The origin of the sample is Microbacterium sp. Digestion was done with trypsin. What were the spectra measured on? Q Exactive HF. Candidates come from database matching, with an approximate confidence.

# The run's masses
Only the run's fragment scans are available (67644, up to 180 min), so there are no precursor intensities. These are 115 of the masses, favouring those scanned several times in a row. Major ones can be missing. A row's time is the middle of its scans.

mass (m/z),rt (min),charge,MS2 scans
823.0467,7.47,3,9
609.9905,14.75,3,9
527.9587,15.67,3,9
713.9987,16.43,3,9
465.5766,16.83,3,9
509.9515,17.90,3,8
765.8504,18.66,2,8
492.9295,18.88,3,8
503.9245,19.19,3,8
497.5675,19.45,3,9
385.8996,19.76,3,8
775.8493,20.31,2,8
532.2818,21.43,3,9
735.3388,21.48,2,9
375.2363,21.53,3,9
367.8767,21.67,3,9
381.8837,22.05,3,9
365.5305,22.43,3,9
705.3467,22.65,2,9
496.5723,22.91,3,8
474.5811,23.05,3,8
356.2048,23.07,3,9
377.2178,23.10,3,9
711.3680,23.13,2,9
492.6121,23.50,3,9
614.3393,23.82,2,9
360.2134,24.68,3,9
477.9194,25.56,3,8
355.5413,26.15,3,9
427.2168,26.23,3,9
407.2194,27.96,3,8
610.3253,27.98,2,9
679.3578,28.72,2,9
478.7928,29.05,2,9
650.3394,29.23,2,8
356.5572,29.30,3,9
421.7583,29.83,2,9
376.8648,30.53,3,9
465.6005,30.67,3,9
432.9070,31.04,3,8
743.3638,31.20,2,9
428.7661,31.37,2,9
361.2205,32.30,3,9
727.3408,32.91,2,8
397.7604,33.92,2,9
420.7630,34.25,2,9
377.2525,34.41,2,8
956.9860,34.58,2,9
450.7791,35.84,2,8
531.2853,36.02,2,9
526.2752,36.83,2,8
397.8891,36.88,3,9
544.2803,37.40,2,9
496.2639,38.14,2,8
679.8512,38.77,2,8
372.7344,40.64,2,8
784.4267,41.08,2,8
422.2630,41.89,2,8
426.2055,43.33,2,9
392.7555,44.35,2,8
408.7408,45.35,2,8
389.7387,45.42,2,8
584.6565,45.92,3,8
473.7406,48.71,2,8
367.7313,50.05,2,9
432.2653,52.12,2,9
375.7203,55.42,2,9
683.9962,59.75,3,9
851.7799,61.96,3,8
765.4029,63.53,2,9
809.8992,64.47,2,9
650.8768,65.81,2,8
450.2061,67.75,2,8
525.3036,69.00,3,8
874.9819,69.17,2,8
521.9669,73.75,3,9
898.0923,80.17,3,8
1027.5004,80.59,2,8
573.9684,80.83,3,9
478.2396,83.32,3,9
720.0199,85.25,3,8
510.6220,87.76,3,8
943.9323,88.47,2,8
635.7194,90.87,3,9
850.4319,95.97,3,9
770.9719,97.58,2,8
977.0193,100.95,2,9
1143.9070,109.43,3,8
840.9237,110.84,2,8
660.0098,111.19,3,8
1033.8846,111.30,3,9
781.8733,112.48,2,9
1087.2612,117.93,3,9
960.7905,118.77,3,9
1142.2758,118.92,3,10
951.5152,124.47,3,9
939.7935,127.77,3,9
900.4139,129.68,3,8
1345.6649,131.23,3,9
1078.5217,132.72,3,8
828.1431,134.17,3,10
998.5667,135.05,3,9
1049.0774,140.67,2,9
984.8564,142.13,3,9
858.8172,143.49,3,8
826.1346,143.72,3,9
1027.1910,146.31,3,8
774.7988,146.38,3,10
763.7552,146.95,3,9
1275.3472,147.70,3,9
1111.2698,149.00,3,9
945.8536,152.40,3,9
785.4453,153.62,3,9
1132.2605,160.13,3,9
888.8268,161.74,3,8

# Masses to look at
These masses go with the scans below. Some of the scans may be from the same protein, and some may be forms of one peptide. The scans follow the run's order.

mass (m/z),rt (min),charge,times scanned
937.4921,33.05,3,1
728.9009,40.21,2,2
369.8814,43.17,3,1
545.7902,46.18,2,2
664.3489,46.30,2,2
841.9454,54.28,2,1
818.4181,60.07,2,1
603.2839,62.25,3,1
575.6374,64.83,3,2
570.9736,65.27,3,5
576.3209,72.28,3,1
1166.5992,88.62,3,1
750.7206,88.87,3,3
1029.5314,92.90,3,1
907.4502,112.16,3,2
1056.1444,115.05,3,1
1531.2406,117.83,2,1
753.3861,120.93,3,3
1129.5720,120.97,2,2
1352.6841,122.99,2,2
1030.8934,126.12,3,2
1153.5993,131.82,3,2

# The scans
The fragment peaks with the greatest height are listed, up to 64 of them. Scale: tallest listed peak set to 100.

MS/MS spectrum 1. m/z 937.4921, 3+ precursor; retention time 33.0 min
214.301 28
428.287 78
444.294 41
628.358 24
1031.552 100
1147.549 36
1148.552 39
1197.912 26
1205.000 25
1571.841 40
Hits:
- TVKVTATPSEHSPEGKQPVEFDAVVR as its M+2 isotope, 55%
- anything else, 45%
Labelled peaks:
  1031.552 y9+
  428.287 b4+
  444.294 y4+

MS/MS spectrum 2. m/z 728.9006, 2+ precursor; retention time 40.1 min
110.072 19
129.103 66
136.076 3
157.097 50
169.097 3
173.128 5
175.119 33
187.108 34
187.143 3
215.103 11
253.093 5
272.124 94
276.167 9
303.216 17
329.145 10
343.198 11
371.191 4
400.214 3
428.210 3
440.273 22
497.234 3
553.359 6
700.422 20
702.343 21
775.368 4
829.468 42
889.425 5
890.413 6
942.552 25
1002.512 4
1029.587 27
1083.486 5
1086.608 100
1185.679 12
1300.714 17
Hits:
- GVDVGSIEFIHKR, 99%
Source protein: ABC transporter ATP-binding protein (NMQ05_06235, A0ACD4B9D9, Microbacterium maritypicum)
Labelled peaks:
  1086.608 y9+
  272.124 b3+
  129.103 a2+
  157.097 b2+
  829.468 y6+
  187.108 int. VD-CO
  175.119 y1+
  1029.587 y8+
  942.552 y7+
  440.273 y3+
  700.422 y5+
  110.072 Imm-H
  303.216 y2+
  1300.714 y11+
  1185.679 y10+
  215.103 int. VD
  343.198 a4+
  553.359 y4+
  371.191 b4+
  428.210 b5+
  497.234 b6-H2O+

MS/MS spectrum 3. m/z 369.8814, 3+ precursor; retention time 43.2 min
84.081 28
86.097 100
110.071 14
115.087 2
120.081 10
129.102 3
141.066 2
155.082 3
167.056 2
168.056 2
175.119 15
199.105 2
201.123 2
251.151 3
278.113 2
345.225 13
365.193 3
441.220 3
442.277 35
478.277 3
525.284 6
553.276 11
Hits:
- KYGGFIPGIR, 90%
Source protein: Preprotein translocase subunit SecY (secY, A0ACD4B3U4, Microbacterium maritypicum)
Labelled peaks:
  86.097 Imm-L/I
  442.277 y4+
  84.081 Imm-K-NH3
  175.119 y1+
  345.225 y3+
  553.276 b5+
  120.081 Imm-F
  525.284 a5+
  155.082 int. PG
  278.113 int. YGG

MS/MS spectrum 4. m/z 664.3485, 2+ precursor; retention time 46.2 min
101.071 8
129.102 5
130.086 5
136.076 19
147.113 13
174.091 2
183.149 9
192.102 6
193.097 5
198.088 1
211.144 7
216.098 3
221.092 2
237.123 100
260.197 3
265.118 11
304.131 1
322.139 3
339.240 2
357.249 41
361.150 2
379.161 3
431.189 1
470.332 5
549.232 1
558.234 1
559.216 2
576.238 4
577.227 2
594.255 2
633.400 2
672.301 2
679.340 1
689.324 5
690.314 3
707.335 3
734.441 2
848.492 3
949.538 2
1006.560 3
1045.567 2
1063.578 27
Hits:
- TYGGTNTYIPIK, 99%
Source protein: Preprotein translocase subunit SecY (secY, A0ACD4B3U4, Microbacterium maritypicum)
Labelled peaks:
  237.123 a2+
  357.249 y3+
  1063.578 y10+
  136.076 Imm-Y
  147.113 y1+
  265.118 b2+
  183.149 int. IP-CO
  211.144 int. IP
  193.097 int. YG-CO
  470.332 y4+
  129.102 y1-H2O+
  130.086 y1-NH3+
  576.238 b6-H2O+
  1006.560 y9+
  848.492 y7+
  260.197 y2+
  216.098 int. TN
  379.161 b4+
  322.139 b3+
  1045.567 y10-H2O+
  734.441 y6+
  949.538 y8+
  594.255 b6+
  221.092 int. YG
  577.227 b6-NH3+
  361.150 b4-H2O+
  633.400 y5+
  339.240 y3-H2O+
  198.088 int. TN-H2O
  304.131 b3-H2O+

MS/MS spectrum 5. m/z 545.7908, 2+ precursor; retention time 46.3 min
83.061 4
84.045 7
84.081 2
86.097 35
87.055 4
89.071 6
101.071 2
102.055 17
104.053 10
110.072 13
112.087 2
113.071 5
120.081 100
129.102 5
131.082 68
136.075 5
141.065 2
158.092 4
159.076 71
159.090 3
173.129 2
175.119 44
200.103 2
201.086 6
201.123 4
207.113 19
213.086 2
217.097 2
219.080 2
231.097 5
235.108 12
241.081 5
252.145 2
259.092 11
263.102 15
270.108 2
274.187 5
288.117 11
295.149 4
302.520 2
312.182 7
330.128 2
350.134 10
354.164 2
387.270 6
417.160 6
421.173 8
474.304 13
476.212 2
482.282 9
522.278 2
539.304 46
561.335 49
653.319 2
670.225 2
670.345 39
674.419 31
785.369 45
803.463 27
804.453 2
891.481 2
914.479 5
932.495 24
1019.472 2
Hits:
- SAEELSSLVR, 99%
Source protein: Hemolysin family protein (PWF71_10455, A0AAJ5V9T6, Microbacterium maritypicum)
Labelled peaks:
  159.076 b2+
  131.082 a2+
  561.335 y5+
  175.119 y1+
  86.097 Imm-L/I
  674.419 y6+
  803.463 y7+
  932.495 y8+
  102.055 Imm-E
  474.304 y4+
  259.092 int. EE
  288.117 b3+
  84.045 Imm-E-H2O
  417.160 b4+
  201.086 int. AE
  387.270 y3+
  231.097 int. EE-CO
  241.081 int. EE-H2O
  274.187 y2+
  201.123 int. LS
  158.092 y1-NH3+
  270.108 b3-H2O+
  173.129 int. LS-CO
  112.087 Imm-R-NH3
  141.065 b2-H2O+
  330.128 int. AEE

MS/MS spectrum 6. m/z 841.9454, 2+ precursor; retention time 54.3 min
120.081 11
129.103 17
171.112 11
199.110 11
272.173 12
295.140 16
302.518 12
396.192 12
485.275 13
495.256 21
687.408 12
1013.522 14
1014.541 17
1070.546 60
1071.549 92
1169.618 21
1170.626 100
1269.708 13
Hits:
- TPNTVVGPDDTVTIPR as its M+1 isotope, 90%
Labelled peaks:
  1170.626 y11+ 13C
  1071.549 y10+ 13C
  1070.546 y10+
  1169.618 y11+
  495.256 b5-H2O+
  295.140 b3-H2O+
  1013.522 y9+
  396.192 b4-H2O+
  272.173 y2+
  199.110 b2+
  171.112 a2+

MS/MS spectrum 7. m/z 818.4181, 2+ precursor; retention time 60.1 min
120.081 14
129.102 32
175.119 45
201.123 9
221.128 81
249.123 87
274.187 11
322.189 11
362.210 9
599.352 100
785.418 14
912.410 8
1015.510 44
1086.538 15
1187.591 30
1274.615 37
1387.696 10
Hits:
- TFISTATEADPVEVR, 99%
Labelled peaks:
  599.352 y5+
  249.123 b2+
  221.128 a2+
  175.119 y1+
  1015.510 y9+
  1274.615 y12+
  1187.591 y11+
  1086.538 y10+
  120.081 Imm-F
  785.418 y7+
  274.187 y2+
  1387.696 y13+
  362.210 b3+
  201.123 int. IS

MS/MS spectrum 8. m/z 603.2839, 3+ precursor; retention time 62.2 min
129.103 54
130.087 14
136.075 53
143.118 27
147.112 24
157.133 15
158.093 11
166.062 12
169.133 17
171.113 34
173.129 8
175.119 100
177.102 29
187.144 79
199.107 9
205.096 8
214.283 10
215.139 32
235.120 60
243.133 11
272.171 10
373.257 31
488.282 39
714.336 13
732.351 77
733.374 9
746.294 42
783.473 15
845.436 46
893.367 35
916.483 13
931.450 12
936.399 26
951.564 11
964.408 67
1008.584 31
Hits: unknown
Some peaks fit a peptide that may have been co-isolated: DDERTEFALEDDVVR, charge 3, m/z 603.62; its peaks: y1+ 175.119, y3+ 373.257, y4+ 488.282, y6+ 732.351, b6+ 746.294, y7+ 845.436, b7+ 893.367

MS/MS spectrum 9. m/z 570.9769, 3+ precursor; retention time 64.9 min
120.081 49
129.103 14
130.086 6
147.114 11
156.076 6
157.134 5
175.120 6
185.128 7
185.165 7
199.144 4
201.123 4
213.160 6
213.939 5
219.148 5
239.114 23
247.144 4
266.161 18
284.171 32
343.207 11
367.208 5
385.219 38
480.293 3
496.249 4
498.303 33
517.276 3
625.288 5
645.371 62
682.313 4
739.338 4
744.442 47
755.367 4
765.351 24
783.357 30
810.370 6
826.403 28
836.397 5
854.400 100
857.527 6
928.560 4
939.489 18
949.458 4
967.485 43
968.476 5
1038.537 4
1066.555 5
Hits:
- [Gln->pyro-Glu]-QLRDEGTAIVFITHK, 99%
Source protein: ABC transporter ATP-binding protein (NMQ05_06235, A0ACD4B9D9, Microbacterium maritypicum)
Labelled peaks:
  854.400 b8+
  645.371 y5+
  120.081 Imm-F
  744.442 y6+
  967.485 b9+
  385.219 y3+
  498.303 y4+
  284.171 y2+
  783.357 b7+
  826.403 a8+
  765.351 b7-H2O+
  239.114 int. TH
  266.161 y2-H2O+
  939.489 a9+
  129.103 y1-H2O+
  147.114 y1+
  185.128 int. AI
  185.165 int. IV-CO
  213.160 int. IV
  130.086 y1-NH3+
  857.527 y7+
  625.288 b5+
  836.397 b8-H2O+
  1066.555 b10+
  157.134 int. AI-CO
  367.208 y3-H2O+
  219.148 int. VF-CO
  682.313 b6+
  755.367 a7+
  496.249 b4+
  928.560 y8+
  247.144 int. VF
  480.293 y4-H2O+

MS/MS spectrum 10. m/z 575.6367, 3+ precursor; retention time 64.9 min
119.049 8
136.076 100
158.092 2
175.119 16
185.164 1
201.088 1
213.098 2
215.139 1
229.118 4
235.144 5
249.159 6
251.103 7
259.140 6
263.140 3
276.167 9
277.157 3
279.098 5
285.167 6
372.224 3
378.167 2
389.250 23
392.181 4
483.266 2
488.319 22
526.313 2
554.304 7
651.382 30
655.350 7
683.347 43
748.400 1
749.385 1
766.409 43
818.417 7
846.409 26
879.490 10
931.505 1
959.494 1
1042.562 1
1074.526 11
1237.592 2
Hits:
- AGRPTAEYLDYVLTR, 99%
Source protein: Preprotein translocase subunit SecY (secY, A0ACD4B3U4, Microbacterium maritypicum)
Labelled peaks:
  136.076 Imm-Y
  683.347 b7+
  766.409 y6+
  651.382 y5+
  846.409 b8+
  389.250 y3+
  488.319 y4+
  175.119 y1+
  1074.526 b10+
  879.490 y7+
  276.167 y2+
  655.350 a7+
  251.103 int. DY-CO
  818.417 a8+
  554.304 b6+
  259.140 y2-NH3+
  249.159 int. YL-CO
  285.167 b3+
  279.098 int. DY
  235.144 int. YV-CO
  229.118 int. LD
  392.181 int. YLD
  277.157 int. YL
  372.224 y3-NH3+
  263.140 int. YV
  378.167 int. DYV
  526.313 a6+
  1237.592 b11+
  483.266 b5+
  158.092 y1-NH3+
  931.505 a9+
  748.400 y6-H2O+
  201.088 int. AE
  215.139 int. LT
  959.494 b9+
  749.385 y6-NH3+
  1042.562 y8+

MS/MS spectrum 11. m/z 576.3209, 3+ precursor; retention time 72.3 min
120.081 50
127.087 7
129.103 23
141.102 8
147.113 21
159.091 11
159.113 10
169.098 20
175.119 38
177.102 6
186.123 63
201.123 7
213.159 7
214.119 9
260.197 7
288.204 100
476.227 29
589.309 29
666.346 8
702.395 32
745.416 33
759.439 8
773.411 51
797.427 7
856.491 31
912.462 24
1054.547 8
Hits:
- WSRFPVPPSVAVDLR as its M+1 isotope, 90%
Labelled peaks:
  288.204 y2+
  773.411 b6+
  120.081 Imm-F
  175.119 y1+
  745.416 a6+
  856.491 y8+
  159.091 Imm-W
  1054.547 b9+
  759.439 y7+

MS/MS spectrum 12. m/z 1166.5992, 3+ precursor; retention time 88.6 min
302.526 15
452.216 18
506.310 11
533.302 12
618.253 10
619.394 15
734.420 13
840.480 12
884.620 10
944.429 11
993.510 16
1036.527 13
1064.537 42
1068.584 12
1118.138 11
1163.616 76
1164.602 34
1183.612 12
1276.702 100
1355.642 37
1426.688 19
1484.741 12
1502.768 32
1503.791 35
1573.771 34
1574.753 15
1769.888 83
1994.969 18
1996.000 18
Hits:
- LAALHLDGSDAVLPEPGAPVFAGDDEVGHLTSVAR as its M+1 isotope, 90%
Labelled peaks:
  1276.702 b13+
  1769.888 y17+
  1163.616 b12+
  1064.537 b11+
  1355.642 y13+
  1573.771 y15+
  1502.768 b15+
  1426.688 y14+
  1994.969 y20+
  452.216 int. PEPGA
  993.510 b10+
  619.394 b6+
  734.420 b7+
  1183.612 y11+
  840.480 y8+
  1068.584 y10+
  533.302 y5+
  506.310 b5+

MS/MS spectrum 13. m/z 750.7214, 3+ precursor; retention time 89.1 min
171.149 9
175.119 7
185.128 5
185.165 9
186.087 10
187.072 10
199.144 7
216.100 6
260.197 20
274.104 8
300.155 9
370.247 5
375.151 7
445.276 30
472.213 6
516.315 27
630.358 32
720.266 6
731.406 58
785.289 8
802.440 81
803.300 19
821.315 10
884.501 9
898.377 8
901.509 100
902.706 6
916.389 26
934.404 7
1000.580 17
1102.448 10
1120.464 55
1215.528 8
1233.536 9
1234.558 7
Hits: unidentified

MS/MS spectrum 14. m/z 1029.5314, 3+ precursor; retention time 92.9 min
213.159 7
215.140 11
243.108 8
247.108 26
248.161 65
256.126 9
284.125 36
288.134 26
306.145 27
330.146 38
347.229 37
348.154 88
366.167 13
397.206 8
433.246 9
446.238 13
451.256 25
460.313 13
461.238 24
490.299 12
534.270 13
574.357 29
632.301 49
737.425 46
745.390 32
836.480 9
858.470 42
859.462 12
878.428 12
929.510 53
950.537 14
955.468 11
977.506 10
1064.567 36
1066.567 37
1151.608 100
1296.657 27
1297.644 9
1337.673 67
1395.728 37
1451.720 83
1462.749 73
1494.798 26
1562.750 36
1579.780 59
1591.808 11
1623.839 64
Hits:
- FGTLVANDHIDLVVEPGEIHALLGENGAGK as its M+1 isotope, 90%
Source protein: ABC transporter ATP-binding protein (NMQ05_06235, A0ACD4B9D9, Microbacterium maritypicum)
Labelled peaks:
  1623.839 b15+
  929.510 y10+
  632.301 y7+
  858.470 y9+
  1395.728 b13+
  1066.567 y11+
  284.125 int. EPG
  745.390 y8+
  306.145 b3+
  1296.657 b12+
  288.134 b3-H2O+
  1494.798 b14+
  534.270 int. PGEIH
  446.238 y5+
  955.468 b9+
  1591.808 y16+
  243.108 int. NGA
  397.206 int. PGEI

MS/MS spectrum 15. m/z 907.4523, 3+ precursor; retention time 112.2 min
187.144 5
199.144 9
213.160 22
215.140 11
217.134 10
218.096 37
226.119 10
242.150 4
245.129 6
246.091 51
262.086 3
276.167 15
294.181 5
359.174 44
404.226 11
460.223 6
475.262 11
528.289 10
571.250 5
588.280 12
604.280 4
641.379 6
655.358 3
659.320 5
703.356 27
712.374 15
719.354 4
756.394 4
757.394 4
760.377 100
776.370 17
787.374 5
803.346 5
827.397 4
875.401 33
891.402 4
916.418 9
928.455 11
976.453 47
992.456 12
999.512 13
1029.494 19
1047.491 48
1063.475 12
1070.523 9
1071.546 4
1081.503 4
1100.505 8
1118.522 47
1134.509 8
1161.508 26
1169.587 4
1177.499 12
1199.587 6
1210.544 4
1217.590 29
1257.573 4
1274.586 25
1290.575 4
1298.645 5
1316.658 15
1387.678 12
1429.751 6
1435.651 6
Hits:
- NMITGAAQMDGAILVVAATDGPM[Oxidation]AQTR as its M+1 isotope, 90%
Source protein: Elongation factor Tu (tuf, A0ACD4B3X4, Microbacterium maritypicum)
Labelled peaks:
  246.091 b2+
  359.174 b3+
  218.096 a2+
  1161.508 b12+
  1274.586 b13+
  776.370 y7+
  276.167 y2+
  712.374 y7-CH4SO+
  1387.678 b14+
  992.456 y9+
  588.280 b6+
  1063.475 y10+
  928.455 y9-CH4SO+
  475.262 y4+
  404.226 y3+
  1070.523 y11-CH4SO+
  1134.509 y11+
  460.223 b4+
  659.320 b7+
  571.250 b6-NH3+
  787.374 b8+
  891.402 y8+
  242.150 int. GAI
  719.354 y6+
  604.280 y5-H2O+
  827.397 y8-CH4SO+
  1169.587 y12-CH4SO+
  1257.573 b13-NH3+

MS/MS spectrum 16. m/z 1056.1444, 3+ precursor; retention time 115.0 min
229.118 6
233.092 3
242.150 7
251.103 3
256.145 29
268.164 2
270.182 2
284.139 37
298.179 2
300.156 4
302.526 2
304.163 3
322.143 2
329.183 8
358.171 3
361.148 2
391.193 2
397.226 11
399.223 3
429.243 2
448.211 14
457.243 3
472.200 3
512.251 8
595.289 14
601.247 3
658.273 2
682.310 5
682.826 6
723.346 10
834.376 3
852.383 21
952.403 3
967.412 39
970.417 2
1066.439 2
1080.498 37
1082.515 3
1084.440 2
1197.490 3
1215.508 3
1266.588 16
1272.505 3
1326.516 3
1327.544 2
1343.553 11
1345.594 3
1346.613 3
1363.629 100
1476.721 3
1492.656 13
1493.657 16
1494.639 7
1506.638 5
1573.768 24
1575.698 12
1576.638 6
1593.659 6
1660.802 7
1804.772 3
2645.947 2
Hits:
- ALDGDEGPNTGGMGAYSPLPWLDEQFGSER, 99%
Labelled peaks:
  1363.629 y11+
  967.412 y8+
  1080.498 y9+
  284.139 int. PW
  256.145 int. PW-CO
  1573.768 y13+
  852.383 y7+
  1266.588 y10+
  595.289 y5+
  448.211 y4+
  397.226 int. LPW
  1343.553 b15+
  723.346 y6+
  512.251 int. PWLD
  1660.802 y14+
  1576.638 b17-NH3+
  1593.659 b17+
  229.118 int. LD
  1506.638 b16+
  682.310 y11++
  300.156 b3+
  1346.613 y11-NH3+
  952.403 b10-H2O+
  233.092 int. YS-H2O
  1345.594 y11-H2O+
  472.200 b5+
  1272.505 b14+
  1215.508 b13+
  251.103 int. YS
  601.247 b6+
  1326.516 b15-NH3+
  304.163 y2+
  834.376 y7-H2O+
  1197.490 b13-H2O+
  1476.721 y12+
  1084.440 b12+
  970.417 b10+
  391.193 y3+
  298.179 int. SPL
  1066.439 b12-H2O+
  658.273 b7+
  322.143 int. AYS

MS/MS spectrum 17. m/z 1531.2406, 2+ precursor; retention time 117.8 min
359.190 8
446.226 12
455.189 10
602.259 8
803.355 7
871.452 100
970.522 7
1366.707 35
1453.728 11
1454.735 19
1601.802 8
Hits:
- NPENFFAQIEQAAFSPGNQVPGTGISPDK as its M+1 isotope, 85%
- anything else, 15%
Labelled peaks:
  871.452 y9+
  1366.707 y14+
  1454.735 y15+ 13C
  446.226 y4+
  1453.728 y15+
  455.189 b4+
  602.259 b5+
  359.190 y3+
  970.522 y10+

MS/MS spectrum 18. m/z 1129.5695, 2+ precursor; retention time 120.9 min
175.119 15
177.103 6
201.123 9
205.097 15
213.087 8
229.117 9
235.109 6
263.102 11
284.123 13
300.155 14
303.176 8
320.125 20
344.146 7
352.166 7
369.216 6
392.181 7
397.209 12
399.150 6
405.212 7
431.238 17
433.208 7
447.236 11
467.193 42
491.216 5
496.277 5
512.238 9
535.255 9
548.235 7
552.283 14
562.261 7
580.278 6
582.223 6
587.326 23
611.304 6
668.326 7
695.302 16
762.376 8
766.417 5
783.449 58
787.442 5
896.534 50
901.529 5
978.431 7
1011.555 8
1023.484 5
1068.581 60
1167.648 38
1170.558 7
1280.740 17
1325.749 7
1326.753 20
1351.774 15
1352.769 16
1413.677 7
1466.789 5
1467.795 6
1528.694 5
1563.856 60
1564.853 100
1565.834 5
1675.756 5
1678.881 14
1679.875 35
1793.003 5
Hits:
- FGFDIDPDALVGDLPVGVQQR, 90%
Source protein: ABC transporter ATP-binding protein (NMQ05_06235, A0ACD4B9D9, Microbacterium maritypicum)
Labelled peaks:
  1564.853 y15+ 13C
  1068.581 y10+
  1563.856 y15+
  783.449 y7+
  896.534 y8+
  467.193 b4+
  1167.648 y11+
  587.326 y5+
  320.125 int. GFD
  1280.740 y12+
  431.238 y3+
  1352.769 y13+ 13C
  695.302 b6+
  1351.774 y13+
  205.097 b2+
  175.119 y1+
  1678.881 y16+
  552.283 a5+
  300.155 int. DAL
  284.123 int. PDA
  397.209 int. PDAL
  263.102 int. FD
  229.117 int. DI
  201.123 int. DI-CO
  1011.555 y9+
  213.087 int. DP
  303.176 y2+
  352.166 b3+
  562.261 b5-H2O+
  344.146 int. DID
  433.208 int. GFDI
  978.431 b9+
  235.109 int. FD-CO
  399.150 int. DPDA
  1467.795 y14+ 13C
  177.103 a2+
  580.278 b5+
  496.277 int. PDALV
  1466.789 y14+
  491.216 int. FDID
  766.417 y7-NH3+

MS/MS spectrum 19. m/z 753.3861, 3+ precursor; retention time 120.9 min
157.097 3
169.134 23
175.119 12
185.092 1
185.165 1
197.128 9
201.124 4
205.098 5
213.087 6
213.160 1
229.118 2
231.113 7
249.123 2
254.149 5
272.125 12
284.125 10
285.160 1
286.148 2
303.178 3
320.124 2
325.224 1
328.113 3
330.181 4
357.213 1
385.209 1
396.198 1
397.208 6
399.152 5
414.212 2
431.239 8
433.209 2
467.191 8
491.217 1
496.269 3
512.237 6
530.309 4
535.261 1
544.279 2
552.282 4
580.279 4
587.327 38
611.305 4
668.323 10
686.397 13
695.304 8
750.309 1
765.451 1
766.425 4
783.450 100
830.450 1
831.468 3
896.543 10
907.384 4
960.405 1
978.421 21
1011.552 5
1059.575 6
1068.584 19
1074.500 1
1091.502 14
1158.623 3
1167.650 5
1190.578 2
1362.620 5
Same neutral mass as scan 18, in a different charge state and at about the same time. Shared peaks include scan 18's y2+, y3+, y5+, y7+, y8+, y9+, y10+ and y11+.
Hits:
- FGFDIDPDALVGDLPVGVQQR, 98%
Source protein: ABC transporter ATP-binding protein (NMQ05_06235, A0ACD4B9D9, Microbacterium maritypicum)
Labelled peaks:
  783.450 y7+
  587.327 y5+
  169.134 int. PV-CO
  978.421 b9+
  1068.584 y10+
  1091.502 b10+
  686.397 y6+
  272.125 int. VGD
  175.119 y1+
  284.125 int. PDA
  896.543 y8+
  197.128 int. PV
  695.304 b6+
  431.239 y3+
  467.191 b4+
  397.208 int. PDAL
  213.087 int. DP
  205.098 b2+
  399.152 int. DPDA
  1362.620 b13+
  1011.552 y9+
  254.149 int. PVG
  1167.650 y11+
  580.279 b5+
  907.384 b8+
  766.425 y7-NH3+
  201.124 int. DI-CO
  552.282 a5+
  530.309 y4+
  303.178 y2+
  157.097 int. VG
  328.113 int. DPD
  320.124 int. GFD
  433.209 int. GFDI
  286.148 y2-NH3+
  414.212 y3-NH3+
  1190.578 b11+
  229.118 int. DI
  960.405 b9-H2O+
  185.165 int. LV-CO
  185.092 int. DP-CO
  213.160 int. LV
  491.217 int. FDID
  385.209 int. LVGD

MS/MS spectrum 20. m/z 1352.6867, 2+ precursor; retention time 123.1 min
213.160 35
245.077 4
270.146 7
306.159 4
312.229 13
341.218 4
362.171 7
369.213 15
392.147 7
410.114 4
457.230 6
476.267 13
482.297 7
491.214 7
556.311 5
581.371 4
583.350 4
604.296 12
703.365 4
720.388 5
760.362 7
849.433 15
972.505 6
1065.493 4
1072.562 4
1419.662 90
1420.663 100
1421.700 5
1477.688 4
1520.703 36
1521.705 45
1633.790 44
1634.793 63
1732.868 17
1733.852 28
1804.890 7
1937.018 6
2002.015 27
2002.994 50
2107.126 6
Hits:
- VLVFDEPTAVLTPQETDELMGIMR, 99%
Source protein: a variant or close relative of ABC transporter ATP-binding protein (NMQ05_06235, A0ACD4B9D9, Microbacterium maritypicum)
Labelled peaks:
  1420.663 y12+ 13C
  1419.662 y12+
  1634.793 y14+ 13C
  1521.705 y13+ 13C
  1633.790 y14+
  1520.703 y13+
  213.160 b2+
  2002.015 y18+
  1732.868 y15+
  849.433 y7+
  369.213 int. PTAV
  312.229 b3+
  476.267 y4+
  362.171 int. VFD
  482.297 int. PTAVL
  491.214 int. VFDE
  392.147 int. FDE
  270.146 int. PTA
  972.505 b9+
  556.311 b5-H2O+
  720.388 y6+
  703.365 b6+
  306.159 y2+
  245.077 int. DE

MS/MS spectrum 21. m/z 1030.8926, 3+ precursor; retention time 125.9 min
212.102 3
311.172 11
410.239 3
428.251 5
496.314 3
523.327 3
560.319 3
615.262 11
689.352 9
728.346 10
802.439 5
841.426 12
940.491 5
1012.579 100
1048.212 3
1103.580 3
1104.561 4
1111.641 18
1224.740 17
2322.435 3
Hits:
- M[Oxidation]SDPLARLARQASETHVVVAGGGIAGLVAAR as its M+1 isotope, 60%
- anything else, 40%
Source protein: Coproporphyrinogen III oxidase (RSA3_15020, A0A147F4I9, Microbacterium testaceum), if the peptide is right
Labelled peaks:
  1012.579 y12+
  1111.641 y13+
  940.491 b17++
  1103.580 b21++

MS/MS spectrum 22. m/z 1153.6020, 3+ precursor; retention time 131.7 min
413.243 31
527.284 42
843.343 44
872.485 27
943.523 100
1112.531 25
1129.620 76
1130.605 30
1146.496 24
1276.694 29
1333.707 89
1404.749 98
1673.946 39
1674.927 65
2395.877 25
Hits:
- AILDAGVGFVPEDRTEDGLVAGFSVAENLILDR, 45%
- AILDAGVGFVPEDRTEDGIVAGFSVAENLILDR, 45%
These differ only by I and L, which have the same mass.
Source protein: ABC transporter ATP-binding protein (NMQ05_06235, A0ACD4B9D9, Microbacterium maritypicum)
Labelled peaks, assuming the first:
  943.523 b10+
  1404.749 y13+
  1333.707 y12+
  1129.620 y10+
  1673.946 y16+
  413.243 b4+
  1276.694 y11+
  872.485 y7+

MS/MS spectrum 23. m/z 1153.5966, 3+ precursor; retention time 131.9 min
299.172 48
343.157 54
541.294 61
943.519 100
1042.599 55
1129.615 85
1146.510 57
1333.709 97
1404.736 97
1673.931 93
Hits:
- AILDAGVGFVPEDRTEDGLVAGFSVAENLILDR, 30%
- AILDAGVGFVPEDRTEDGIVAGFSVAENLILDR, 30%
- anything else, 40%
These differ only by I and L, which have the same mass.
Source protein: ABC transporter ATP-binding protein (NMQ05_06235, A0ACD4B9D9, Microbacterium maritypicum), if the peptide is right
Labelled peaks, assuming the first:
  943.519 b10+
  1333.709 y12+
  1404.736 y13+
  1673.931 y16+
  1129.615 y10+
  541.294 b6+
  1042.599 y9+
  343.157 int. DAGV

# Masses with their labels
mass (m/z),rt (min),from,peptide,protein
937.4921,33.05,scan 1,TVKVTATPSEHSPEGKQPVEFDAVVR as its M+2 isotope (uncertain),-
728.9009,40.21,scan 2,GVDVGSIEFIHKR,ABC transporter ATP-binding protein (A0ACD4B9D9)
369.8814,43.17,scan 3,KYGGFIPGIR,secY
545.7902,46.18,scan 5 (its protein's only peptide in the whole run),SAEELSSLVR,Hemolysin family protein (A0AAJ5V9T6) (rests on one peptide)
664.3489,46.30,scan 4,TYGGTNTYIPIK,secY
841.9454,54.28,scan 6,TPNTVVGPDDTVTIPR as its M+1 isotope,-
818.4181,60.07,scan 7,TFISTATEADPVEVR,-
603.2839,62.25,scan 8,unassigned,-
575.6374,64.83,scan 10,AGRPTAEYLDYVLTR,secY
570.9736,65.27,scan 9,[Gln->pyro-Glu]-QLRDEGTAIVFITHK,ABC transporter ATP-binding protein (A0ACD4B9D9)
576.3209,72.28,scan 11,WSRFPVPPSVAVDLR as its M+1 isotope,-
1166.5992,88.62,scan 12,LAALHLDGSDAVLPEPGAPVFAGDDEVGHLTSVAR as its M+1 isotope,-
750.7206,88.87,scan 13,unassigned,-
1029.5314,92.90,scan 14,FGTLVANDHIDLVVEPGEIHALLGENGAGK as its M+1 isotope,ABC transporter ATP-binding protein (A0ACD4B9D9)
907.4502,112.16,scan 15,NMITGAAQMDGAILVVAATDGPM[Oxidation]AQTR as its M+1 isotope,tuf
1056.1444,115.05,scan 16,ALDGDEGPNTGGMGAYSPLPWLDEQFGSER,-
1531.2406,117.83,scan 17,NPENFFAQIEQAAFSPGNQVPGTGISPDK as its M+1 isotope,-
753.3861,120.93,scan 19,FGFDIDPDALVGDLPVGVQQR,ABC transporter ATP-binding protein (A0ACD4B9D9)
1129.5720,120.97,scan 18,FGFDIDPDALVGDLPVGVQQR,ABC transporter ATP-binding protein (A0ACD4B9D9)
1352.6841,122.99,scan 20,VLVFDEPTAVLTPQETDELMGIMR,a variant or close relative of ABC transporter ATP-binding protein (A0ACD4B9D9)
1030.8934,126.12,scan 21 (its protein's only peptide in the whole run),M[Oxidation]SDPLARLARQASETHVVVAGGGIAGLVAAR as its M+1 isotope (uncertain),"Coproporphyrinogen III oxidase (A0A147F4I9), if the peptide is right (rests on one peptide)"
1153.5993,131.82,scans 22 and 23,AILDAGVGFVPEDRTEDGLVAGFSVAENLILDR (I or L uncertain),ABC transporter ATP-binding protein (A0ACD4B9D9)

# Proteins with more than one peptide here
- Scans 2, 9, 14, 18, 19, 20 and 22: 6 peptides of ABC transporter ATP-binding protein (NMQ05_06235, A0ACD4B9D9, Microbacterium maritypicum) or of its close relatives. Scan 23 may belong here too.
- Scans 3, 4 and 10: 3 peptides of Preprotein translocase subunit SecY (secY, A0ACD4B3U4, Microbacterium maritypicum). These scans cover residues 257-268 and 352-376 of its 440 residues.